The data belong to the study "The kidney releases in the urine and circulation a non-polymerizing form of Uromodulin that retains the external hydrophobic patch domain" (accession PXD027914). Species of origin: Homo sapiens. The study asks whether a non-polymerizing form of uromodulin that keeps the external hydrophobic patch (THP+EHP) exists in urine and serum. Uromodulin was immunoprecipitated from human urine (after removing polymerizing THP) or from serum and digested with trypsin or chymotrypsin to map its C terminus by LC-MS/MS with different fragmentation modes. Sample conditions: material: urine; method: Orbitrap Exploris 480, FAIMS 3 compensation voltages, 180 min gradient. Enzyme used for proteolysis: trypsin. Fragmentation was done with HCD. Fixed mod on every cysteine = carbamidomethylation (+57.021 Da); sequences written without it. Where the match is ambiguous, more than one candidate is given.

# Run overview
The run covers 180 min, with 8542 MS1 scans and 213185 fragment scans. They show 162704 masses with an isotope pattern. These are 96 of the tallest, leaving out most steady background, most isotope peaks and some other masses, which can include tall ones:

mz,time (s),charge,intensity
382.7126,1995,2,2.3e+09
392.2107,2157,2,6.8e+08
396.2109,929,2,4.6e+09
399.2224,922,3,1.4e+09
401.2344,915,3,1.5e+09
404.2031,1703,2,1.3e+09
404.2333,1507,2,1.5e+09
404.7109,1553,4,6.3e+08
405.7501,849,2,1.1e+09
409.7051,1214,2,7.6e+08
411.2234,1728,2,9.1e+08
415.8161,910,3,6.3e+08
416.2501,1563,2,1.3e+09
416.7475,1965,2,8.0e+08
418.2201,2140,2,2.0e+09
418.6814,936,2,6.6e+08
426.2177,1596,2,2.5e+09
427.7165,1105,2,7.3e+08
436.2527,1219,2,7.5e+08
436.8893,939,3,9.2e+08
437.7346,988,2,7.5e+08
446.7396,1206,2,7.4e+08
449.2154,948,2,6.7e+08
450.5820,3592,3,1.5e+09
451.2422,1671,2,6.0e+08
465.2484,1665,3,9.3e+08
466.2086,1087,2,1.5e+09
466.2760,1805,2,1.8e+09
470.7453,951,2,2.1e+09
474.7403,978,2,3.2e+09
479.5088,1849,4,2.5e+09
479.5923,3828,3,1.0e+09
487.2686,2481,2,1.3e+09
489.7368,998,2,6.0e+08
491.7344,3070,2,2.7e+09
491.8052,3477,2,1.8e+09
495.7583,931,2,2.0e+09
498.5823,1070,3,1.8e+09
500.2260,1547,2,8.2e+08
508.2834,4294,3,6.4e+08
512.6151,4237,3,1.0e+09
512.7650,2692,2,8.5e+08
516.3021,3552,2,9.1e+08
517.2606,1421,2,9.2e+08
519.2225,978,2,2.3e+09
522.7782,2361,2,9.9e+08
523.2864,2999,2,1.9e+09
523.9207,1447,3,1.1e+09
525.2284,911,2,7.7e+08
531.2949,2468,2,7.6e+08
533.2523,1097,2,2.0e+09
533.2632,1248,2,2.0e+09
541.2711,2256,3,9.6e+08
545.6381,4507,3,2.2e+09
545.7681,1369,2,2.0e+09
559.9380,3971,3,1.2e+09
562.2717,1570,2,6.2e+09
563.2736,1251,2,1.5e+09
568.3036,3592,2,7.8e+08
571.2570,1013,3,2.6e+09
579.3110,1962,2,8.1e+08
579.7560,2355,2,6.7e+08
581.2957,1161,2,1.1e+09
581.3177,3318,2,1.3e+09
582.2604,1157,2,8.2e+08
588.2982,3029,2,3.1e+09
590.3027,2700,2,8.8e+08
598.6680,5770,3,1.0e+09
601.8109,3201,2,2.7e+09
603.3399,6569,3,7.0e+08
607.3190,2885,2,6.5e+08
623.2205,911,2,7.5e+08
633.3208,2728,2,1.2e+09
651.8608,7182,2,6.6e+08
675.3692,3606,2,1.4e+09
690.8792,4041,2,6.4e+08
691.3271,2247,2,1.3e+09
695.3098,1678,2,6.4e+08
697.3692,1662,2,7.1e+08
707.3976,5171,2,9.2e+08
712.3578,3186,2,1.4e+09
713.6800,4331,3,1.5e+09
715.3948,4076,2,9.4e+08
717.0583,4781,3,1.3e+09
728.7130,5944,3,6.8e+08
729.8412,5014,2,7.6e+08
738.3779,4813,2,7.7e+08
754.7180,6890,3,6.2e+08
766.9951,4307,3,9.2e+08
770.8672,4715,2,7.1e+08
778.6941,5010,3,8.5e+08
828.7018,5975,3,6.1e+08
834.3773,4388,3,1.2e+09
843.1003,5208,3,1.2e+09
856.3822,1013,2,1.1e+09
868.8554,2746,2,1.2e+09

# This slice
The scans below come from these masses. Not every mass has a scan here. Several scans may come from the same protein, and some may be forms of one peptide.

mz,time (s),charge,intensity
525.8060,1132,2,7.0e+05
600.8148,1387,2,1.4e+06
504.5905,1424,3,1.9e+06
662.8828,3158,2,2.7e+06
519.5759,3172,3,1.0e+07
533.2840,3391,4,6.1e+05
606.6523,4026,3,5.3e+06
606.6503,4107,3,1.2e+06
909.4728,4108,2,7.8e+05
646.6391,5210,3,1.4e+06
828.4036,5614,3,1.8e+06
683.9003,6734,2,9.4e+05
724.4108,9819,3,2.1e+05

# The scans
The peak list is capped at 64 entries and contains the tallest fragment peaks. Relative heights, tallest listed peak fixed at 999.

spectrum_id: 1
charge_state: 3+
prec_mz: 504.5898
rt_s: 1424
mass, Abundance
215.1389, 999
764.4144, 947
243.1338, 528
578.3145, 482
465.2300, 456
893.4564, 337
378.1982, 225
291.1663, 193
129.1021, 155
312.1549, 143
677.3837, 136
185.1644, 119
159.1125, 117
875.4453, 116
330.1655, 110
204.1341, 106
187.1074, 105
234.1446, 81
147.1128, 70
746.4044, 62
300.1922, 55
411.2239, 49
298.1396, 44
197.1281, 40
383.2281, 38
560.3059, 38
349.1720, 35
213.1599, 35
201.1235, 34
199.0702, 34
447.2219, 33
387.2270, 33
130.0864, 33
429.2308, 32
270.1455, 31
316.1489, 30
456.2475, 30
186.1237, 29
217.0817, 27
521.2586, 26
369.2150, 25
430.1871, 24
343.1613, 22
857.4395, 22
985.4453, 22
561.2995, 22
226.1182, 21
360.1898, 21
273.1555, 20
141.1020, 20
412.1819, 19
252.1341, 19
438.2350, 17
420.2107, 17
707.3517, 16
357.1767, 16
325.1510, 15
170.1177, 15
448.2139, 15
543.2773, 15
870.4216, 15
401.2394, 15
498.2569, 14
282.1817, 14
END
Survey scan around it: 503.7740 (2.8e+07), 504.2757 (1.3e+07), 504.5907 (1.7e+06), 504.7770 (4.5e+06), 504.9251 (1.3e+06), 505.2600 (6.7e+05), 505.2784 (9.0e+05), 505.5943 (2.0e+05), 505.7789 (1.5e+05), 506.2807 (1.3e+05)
Putative IDs:
1. LTYSLQQLSEDSK 99%
Protein: Protocadherin-16 (DCHS1, Q96JQ0)
Interpreted peaks: 147.11: y1+, 234.14: y2+, 349.17: y3+, 215.14: b2+, 378.20: b3+, 465.23: b4+, 578.31: b5+, 129.10: y1-H2O+, 130.09: y1-NH3+, 197.13: b2-H2O+, 360.19: b3-H2O+, 447.22: b4-H2O+, 560.31: b5-H2O+
Probably mixed in: IESVLSSSGK (2+), giving 204.13: y2+, 243.13: b2+, 291.17: y3+, 330.17: b3+, 429.23: b4+, 677.38: y7+, 764.41: y8+, 893.46: y9+

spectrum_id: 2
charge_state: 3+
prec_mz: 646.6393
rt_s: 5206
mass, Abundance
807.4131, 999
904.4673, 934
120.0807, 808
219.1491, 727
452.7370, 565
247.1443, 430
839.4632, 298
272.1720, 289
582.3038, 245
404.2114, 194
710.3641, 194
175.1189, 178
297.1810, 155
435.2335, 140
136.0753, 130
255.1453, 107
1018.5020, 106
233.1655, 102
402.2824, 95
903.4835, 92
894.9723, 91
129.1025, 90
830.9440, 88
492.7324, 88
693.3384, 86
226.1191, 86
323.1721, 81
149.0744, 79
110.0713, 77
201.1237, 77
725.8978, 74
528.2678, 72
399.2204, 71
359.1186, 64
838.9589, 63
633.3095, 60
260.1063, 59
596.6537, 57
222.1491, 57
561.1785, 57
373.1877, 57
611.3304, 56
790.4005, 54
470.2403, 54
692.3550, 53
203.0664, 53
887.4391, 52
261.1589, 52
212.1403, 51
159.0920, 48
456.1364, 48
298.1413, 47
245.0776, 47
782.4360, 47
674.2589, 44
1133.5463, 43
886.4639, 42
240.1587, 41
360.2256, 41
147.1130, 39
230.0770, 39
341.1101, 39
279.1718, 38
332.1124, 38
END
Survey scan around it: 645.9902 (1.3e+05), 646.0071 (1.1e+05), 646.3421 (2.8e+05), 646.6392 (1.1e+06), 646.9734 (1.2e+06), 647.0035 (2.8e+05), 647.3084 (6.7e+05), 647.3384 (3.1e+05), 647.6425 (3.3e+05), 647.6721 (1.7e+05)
Putative IDs:
1. VFLSDENDNPPQFYPR 99%
Protein: Protocadherin-16 (DCHS1, Q96JQ0)
Interpreted peaks: 175.12: y1+, 272.17: y2+, 435.23: y3+, 582.30: y4+, 710.36: y5+, 807.41: y6+, 404.21: y6++, 904.47: y7+, 452.74: y7++, 1018.50: y8+, 1133.55: y9+, 247.14: b2+, 360.23: b3+, 255.15: y2-NH3+, 693.34: y5-NH3+, 887.44: y7-NH3+, 219.15: a2+, 201.12: internal LS, 203.07: internal SD, 226.12: internal PQ, 230.08: internal ND, 233.17: internal FL-CO, 245.08: internal DE, 261.16: internal FL, 323.17: internal PPQ, 341.11: internal DEN-H2O, 359.12: internal DEN, 373.19: internal PQF, 470.24: internal PPQF, 120.08: imm(F), 136.08: imm(Y)

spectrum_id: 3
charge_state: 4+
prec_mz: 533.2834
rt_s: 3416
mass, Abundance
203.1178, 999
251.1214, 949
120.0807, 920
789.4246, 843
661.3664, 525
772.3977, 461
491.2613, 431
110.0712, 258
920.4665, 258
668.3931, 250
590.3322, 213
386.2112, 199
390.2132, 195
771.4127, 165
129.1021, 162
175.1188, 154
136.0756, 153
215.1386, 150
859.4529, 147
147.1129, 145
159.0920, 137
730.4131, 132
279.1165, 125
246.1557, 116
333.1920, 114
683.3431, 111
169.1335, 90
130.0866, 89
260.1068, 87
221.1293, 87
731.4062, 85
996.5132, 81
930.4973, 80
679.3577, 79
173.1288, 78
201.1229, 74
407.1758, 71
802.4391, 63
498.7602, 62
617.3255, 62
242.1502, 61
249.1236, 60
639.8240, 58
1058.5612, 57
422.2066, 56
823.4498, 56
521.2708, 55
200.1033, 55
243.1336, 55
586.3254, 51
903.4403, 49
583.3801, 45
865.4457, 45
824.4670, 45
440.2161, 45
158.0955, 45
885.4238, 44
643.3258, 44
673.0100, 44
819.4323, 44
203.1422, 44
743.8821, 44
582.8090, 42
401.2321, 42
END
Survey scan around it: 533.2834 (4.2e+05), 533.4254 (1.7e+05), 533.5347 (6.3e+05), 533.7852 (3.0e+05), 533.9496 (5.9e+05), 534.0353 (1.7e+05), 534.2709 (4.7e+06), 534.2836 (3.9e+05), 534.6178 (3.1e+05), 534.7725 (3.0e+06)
Putative IDs:
1. LMRPLGPSGGPAHELELEAR 99%
Protein: Protocadherin-16 (DCHS1, Q96JQ0)
Interpreted peaks: 175.12: y1+, 246.16: y2+, 617.33: y5+, 730.41: y6+, 859.45: y7+, 996.51: y8+, 498.76: y8++, 582.81: y10++, 639.82: y12++, 683.34: y13++, 865.45: y17++, 673.01: y19+++, 401.23: b3+, 201.12: b3++, 668.39: b6+, 158.10: y1-NH3+, 110.07: imm(H)
Probably mixed in: FMQAVTGWK (2+), giving 147.11: y1+, 279.12: b2+, 333.19: y2+, 390.21: y3+, 407.18: b3+, 491.26: y4+, 590.33: y5+, 661.37: y6+, 789.42: y7+, 920.47: y8+

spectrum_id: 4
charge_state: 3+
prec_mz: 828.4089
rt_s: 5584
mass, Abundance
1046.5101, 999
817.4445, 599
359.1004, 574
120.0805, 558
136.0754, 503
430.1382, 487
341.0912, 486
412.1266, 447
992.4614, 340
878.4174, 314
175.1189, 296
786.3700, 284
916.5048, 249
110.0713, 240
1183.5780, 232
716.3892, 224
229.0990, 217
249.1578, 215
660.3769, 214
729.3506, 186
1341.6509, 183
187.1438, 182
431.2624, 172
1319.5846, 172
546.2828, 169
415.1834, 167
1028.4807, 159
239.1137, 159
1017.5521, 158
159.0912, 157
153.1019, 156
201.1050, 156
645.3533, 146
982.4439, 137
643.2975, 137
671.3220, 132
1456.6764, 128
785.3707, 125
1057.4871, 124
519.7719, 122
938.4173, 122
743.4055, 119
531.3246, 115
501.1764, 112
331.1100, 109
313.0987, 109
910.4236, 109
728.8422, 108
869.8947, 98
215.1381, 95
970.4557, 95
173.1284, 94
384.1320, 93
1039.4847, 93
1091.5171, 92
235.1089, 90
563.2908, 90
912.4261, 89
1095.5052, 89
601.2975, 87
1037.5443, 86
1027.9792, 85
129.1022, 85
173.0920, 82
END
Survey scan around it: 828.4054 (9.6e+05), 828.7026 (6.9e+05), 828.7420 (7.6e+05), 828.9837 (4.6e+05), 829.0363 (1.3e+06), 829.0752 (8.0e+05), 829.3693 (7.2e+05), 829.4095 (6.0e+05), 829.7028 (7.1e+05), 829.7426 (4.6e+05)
Putative IDs:
1. TLDRDQGPSSFDFTVTAVDGGGLK 99%
Protein: Protocadherin-16 (DCHS1, Q96JQ0)
Interpreted peaks: 431.26: y5+, 546.28: y6+, 645.35: y7+, 716.39: y8+, 817.44: y9+, 916.50: y10+, 1017.55: y11+, 215.14: b2+, 601.30: b5+, 729.35: b6+, 786.37: b7+, 970.46: b9+, 1057.49: b10+, 1319.58: b12+, 129.10: y1-H2O+, 1039.48: b10-H2O+, 187.14: a2+, 120.08: imm(F)

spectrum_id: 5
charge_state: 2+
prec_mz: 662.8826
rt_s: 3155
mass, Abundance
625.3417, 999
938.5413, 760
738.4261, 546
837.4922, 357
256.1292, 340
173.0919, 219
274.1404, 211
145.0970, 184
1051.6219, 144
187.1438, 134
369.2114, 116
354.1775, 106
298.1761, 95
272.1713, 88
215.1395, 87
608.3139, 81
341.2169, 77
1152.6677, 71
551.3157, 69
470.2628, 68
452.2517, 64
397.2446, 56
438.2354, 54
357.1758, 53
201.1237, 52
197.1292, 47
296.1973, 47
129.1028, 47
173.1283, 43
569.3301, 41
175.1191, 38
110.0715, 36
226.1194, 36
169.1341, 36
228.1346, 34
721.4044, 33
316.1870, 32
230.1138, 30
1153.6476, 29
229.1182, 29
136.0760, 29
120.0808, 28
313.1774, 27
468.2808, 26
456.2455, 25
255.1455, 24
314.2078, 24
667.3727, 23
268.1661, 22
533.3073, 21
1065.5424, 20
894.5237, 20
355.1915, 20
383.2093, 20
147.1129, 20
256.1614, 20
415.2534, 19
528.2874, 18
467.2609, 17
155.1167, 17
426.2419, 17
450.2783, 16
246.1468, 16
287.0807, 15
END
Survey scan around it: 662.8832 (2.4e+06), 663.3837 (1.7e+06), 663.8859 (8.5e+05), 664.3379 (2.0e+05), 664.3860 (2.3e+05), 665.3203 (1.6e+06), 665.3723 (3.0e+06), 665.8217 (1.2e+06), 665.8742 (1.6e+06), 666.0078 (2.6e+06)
Putative IDs:
1. TATITVLPQQPR 99%
Protein: Tyrosine-protein kinase receptor UFO (AXL, P30530)
Interpreted peaks: 175.12: y1+, 272.17: y2+, 528.29: y4+, 625.34: y5+, 738.43: y6+, 837.49: y7+, 938.54: y8+, 1051.62: y9+, 1152.67: y10+, 173.09: b2+, 274.14: b3+, 255.15: y2-NH3+, 608.31: y5-NH3+, 721.40: y6-NH3+, 256.13: b3-H2O+, 369.21: b4-H2O+, 470.26: b5-H2O+, 569.33: b6-H2O+, 145.10: a2+, 246.15: a3+, 173.13: internal TV-CO, 187.14: internal TI-CO, 197.13: internal TI-H2O, 201.12: internal TV, 215.14: internal TI, 226.12: internal PQ, 296.20: internal ITV-H2O, 298.18: internal TIT-H2O, 314.21: internal ITV, 316.19: internal TIT, 354.18: internal PQQ, 415.25: internal TITV, 467.26: internal LPQQ

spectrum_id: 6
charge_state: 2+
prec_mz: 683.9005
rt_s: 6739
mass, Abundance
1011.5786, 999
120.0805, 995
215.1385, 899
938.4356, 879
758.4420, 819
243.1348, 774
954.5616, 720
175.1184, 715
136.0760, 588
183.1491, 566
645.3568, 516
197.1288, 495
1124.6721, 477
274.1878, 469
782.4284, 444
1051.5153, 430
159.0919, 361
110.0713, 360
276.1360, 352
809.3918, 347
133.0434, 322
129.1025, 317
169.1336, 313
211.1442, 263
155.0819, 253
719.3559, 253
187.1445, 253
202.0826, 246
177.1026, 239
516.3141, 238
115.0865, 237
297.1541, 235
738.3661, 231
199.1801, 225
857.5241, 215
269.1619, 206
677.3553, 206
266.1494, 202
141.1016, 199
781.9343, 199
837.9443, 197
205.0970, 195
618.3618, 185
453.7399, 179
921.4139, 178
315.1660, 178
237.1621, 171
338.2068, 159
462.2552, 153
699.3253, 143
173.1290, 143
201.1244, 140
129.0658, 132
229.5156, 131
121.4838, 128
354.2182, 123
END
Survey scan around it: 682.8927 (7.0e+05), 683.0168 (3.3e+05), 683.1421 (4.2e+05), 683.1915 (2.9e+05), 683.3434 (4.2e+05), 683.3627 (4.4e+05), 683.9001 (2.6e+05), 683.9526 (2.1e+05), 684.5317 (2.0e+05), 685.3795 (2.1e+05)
Putative IDs:
1. ELLGPVLELEVR 99%
Protein: Protocadherin-16 (DCHS1, Q96JQ0)
Interpreted peaks: 175.12: y1+, 274.19: y2+, 516.31: y4+, 645.36: y5+, 758.44: y6+, 954.56: y8+, 1011.58: y9+, 1124.67: y10+, 243.13: b2+, 338.21: b3-H2O+, 215.14: a2+

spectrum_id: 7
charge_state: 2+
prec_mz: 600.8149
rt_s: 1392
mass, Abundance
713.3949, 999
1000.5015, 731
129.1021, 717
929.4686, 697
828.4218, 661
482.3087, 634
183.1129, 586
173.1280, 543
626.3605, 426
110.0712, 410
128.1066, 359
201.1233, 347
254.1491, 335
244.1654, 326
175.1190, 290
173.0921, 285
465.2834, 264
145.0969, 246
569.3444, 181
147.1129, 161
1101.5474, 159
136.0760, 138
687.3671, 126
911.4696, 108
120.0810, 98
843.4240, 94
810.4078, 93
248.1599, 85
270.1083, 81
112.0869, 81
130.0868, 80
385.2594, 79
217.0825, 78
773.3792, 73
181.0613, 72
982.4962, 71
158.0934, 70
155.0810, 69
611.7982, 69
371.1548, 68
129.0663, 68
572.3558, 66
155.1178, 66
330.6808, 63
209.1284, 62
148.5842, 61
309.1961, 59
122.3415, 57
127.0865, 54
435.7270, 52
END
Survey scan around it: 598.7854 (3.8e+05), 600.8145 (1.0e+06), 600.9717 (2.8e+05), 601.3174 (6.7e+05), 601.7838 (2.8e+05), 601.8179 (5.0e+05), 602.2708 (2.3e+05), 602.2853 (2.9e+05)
Putative IDs:
1. VTATDSGSPPLR 99%
Protein: Protocadherin-16 (DCHS1, Q96JQ0)
Interpreted peaks: 175.12: y1+, 385.26: y3+, 482.31: y4+, 569.34: y5+, 626.36: y6+, 713.39: y7+, 828.42: y8+, 929.47: y9+, 1000.50: y10+, 1101.55: y11+, 201.12: b2+, 158.09: y1-NH3+, 465.28: y4-NH3+, 810.41: y8-H2O+, 982.50: y10-H2O+, 183.11: b2-H2O+, 254.15: b3-H2O+, 173.13: a2+, 244.17: a3+, 145.10: internal TA-CO, 155.08: internal TA-H2O, 173.09: internal TA, 217.08: internal TD, 112.09: imm(R-NH3)

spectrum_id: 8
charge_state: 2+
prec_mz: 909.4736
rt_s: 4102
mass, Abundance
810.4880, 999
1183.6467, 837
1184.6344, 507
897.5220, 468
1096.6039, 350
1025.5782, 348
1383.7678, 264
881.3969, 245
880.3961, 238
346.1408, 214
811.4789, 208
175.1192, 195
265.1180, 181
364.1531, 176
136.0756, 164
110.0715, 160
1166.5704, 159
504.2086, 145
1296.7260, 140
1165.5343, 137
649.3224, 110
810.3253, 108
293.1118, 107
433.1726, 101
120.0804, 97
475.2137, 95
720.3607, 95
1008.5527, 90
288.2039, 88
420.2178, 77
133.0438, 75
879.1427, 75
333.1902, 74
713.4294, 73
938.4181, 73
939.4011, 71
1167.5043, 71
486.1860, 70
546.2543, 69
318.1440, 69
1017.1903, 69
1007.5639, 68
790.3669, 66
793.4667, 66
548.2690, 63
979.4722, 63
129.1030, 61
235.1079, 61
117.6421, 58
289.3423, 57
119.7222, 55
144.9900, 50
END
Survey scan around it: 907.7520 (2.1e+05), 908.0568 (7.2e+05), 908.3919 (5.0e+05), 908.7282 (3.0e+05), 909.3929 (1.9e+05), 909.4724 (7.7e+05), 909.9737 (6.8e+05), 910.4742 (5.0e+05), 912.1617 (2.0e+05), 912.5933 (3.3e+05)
Putative IDs:
1. EYAASISAQSPPGTAVLR 99%
Protein: Protocadherin-16 (DCHS1, Q96JQ0)
Interpreted peaks: 175.12: y1+, 288.20: y2+, 713.43: y7+, 810.49: y8+, 897.52: y9+, 1025.58: y10+, 1096.60: y11+, 1183.65: y12+, 1296.73: y13+, 1383.77: y14+, 293.11: b2+, 364.15: b3+, 793.47: y8-NH3+, 1007.56: y10-H2O+, 1008.55: y10-NH3+, 346.14: b3-H2O+, 504.21: b5-H2O+, 265.12: a2+, 235.11: internal YA, 136.08: imm(Y)

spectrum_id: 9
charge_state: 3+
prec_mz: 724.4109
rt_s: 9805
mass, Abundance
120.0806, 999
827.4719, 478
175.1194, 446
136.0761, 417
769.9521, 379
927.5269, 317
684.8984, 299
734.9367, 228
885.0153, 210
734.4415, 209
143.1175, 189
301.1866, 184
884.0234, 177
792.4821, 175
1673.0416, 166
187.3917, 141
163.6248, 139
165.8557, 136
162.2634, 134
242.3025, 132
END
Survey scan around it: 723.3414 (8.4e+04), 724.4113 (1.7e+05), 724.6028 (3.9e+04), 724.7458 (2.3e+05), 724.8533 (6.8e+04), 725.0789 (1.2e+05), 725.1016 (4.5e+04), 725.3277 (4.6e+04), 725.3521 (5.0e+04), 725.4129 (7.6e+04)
Putative IDs:
1. GLFSLDAVSGLLQTLRPLDR 90%
Protein: Protocadherin-16 (DCHS1, Q96JQ0)
Interpreted peaks: 175.12: y1+, 684.90: y12++, 734.44: y13++, 769.95: y14++, 827.47: y15++, 884.02: y16++, 927.53: y17++, 885.02: b17++, 143.12: a2+, 120.08: imm(F), 734.94: y13++ isotope

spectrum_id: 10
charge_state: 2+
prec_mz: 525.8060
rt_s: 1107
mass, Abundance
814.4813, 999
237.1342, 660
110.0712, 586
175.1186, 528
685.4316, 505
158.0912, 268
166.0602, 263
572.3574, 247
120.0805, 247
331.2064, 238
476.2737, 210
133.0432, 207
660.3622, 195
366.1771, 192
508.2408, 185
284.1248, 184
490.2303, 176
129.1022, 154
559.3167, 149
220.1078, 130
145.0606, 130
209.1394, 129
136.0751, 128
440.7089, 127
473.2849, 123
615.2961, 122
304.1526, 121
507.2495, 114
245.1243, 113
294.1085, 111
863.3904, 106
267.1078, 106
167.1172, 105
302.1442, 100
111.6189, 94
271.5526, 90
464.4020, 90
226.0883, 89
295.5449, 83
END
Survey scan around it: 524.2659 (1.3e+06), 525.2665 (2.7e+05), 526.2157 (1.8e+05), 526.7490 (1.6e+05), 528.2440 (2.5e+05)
Putative IDs:
1. VHELVVQAR 99%
Protein: Protocadherin-16 (DCHS1, Q96JQ0)
Interpreted peaks: 175.12: y1+, 473.28: y4+, 572.36: y5+, 685.43: y6+, 814.48: y7+, 476.27: y8++, 237.13: b2+, 366.18: b3+, 158.09: y1-NH3+, 209.14: a2+, 267.11: internal HE, 110.07: imm(H)

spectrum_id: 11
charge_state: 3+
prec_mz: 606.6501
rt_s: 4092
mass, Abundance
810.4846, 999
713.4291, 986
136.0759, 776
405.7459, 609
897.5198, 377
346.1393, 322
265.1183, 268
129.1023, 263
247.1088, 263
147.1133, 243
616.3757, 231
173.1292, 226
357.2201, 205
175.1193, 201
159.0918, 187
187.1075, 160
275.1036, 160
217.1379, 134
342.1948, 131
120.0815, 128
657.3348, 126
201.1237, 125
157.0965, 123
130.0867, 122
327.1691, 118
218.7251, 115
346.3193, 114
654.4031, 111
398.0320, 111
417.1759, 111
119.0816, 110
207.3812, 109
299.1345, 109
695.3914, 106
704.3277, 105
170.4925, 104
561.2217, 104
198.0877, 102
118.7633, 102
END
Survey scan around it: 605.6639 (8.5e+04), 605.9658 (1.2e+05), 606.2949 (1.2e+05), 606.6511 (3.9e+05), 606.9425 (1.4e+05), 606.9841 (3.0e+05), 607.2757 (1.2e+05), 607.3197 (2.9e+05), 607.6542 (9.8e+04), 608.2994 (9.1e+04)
Same neutral mass as scan 8, at another charge and at about the same time. Shared peaks include scan 8's y1+, y7+, y8+ and y9+.
Putative IDs:
1. EYAASISAQSPPGTAVLR 90%
Protein: Protocadherin-16 (DCHS1, Q96JQ0)
Interpreted peaks: 175.12: y1+, 616.38: y6+, 713.43: y7+, 357.22: y7++, 810.48: y8+, 405.75: y8++, 897.52: y9+, 275.10: b2-H2O+, 346.14: b3-H2O+, 417.18: b4-H2O+, 704.33: b7-H2O+, 265.12: a2+, 173.13: internal SI-CO, 201.12: internal SI, 327.17: internal PGTA, 136.08: imm(Y)

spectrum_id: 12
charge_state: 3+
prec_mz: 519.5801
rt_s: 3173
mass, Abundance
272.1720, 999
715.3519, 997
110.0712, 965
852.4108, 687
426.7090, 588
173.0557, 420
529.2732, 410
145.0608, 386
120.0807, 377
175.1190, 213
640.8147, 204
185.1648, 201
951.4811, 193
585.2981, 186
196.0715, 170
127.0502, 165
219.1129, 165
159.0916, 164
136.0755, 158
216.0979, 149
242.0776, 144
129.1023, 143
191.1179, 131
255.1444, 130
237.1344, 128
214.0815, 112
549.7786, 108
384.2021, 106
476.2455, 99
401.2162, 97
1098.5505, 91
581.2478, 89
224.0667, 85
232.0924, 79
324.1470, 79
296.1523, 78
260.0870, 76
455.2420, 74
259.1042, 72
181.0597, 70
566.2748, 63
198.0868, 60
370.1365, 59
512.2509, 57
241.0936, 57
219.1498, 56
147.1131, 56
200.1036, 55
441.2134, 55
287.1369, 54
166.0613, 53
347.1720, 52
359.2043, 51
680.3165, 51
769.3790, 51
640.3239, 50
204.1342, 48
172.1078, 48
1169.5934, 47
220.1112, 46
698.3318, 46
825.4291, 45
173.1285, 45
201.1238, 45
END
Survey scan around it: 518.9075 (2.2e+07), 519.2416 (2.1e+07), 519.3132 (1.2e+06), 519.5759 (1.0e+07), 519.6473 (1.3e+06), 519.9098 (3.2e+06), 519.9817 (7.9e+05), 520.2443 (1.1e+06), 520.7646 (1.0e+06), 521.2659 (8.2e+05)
Putative IDs:
1. N[Deamidated]GSQAFVHWQEPR 90%
Protein: Tyrosine-protein kinase receptor UFO (AXL, P30530)
Interpreted peaks: 175.12: y1+, 272.17: y2+, 401.22: y3+, 529.27: y4+, 715.35: y5+, 852.41: y6+, 426.71: y6++, 951.48: y7+, 476.25: y7++, 1098.55: y8+, 549.78: y8++, 1169.59: y9+, 585.30: y9++, 173.06: b2+, 260.09: b3+, 255.14: y2-NH3+, 512.25: y4-NH3+, 698.33: y5-NH3+, 640.32: y10-H2O++, 640.81: y10-NH3++, 242.08: b3-H2O+, 370.14: b4-H2O+, 145.06: a2+, 232.09: a3+, 172.11: internal QA-CO, 191.12: internal AF-CO, 198.09: internal SQ-H2O, 200.10: internal QA, 216.10: internal SQ, 219.11: internal AF, 237.13: internal VH, 287.14: internal SQA, 296.15: internal HW-CO, 324.15: internal HW, 347.17: internal QAF, 384.20: internal FVH, 455.24: internal AFVH, 581.25: internal HWQE, 110.07: imm(H), 120.08: imm(F), 159.09: imm(W)

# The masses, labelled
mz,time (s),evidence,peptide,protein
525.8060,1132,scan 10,VHELVVQAR,DCHS1
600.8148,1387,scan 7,VTATDSGSPPLR,DCHS1
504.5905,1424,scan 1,LTYSLQQLSEDSK,DCHS1
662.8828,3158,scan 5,TATITVLPQQPR,AXL
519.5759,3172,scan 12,N[Deamidated]GSQAFVHWQEPR,AXL
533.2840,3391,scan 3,LMRPLGPSGGPAHELELEAR,DCHS1
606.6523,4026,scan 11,EYAASISAQSPPGTAVLR,DCHS1
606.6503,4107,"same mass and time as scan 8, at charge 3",EYAASISAQSPPGTAVLR,DCHS1
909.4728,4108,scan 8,EYAASISAQSPPGTAVLR,DCHS1
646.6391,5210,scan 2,VFLSDENDNPPQFYPR,DCHS1
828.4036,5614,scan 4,TLDRDQGPSSFDFTVTAVDGGGLK,DCHS1
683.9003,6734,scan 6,ELLGPVLELEVR,DCHS1
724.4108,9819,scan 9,GLFSLDAVSGLLQTLRPLDR,DCHS1

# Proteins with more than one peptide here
- Scans 1, 2, 3, 4, 6, 7, 8, 9, 10 and 11: 9 peptides of Protocadherin-16 (DCHS1, Q96JQ0). These scans cover residues 327-335, 442-453, 643-666, 673-706, 835-866, 952-971 and 1140-1152 of its 3298 residues.
- Scans 5 and 12: 2 peptides of Tyrosine-protein kinase receptor UFO (AXL, P30530). These scans cover residues 218-229 and 345-357 of its 894 residues.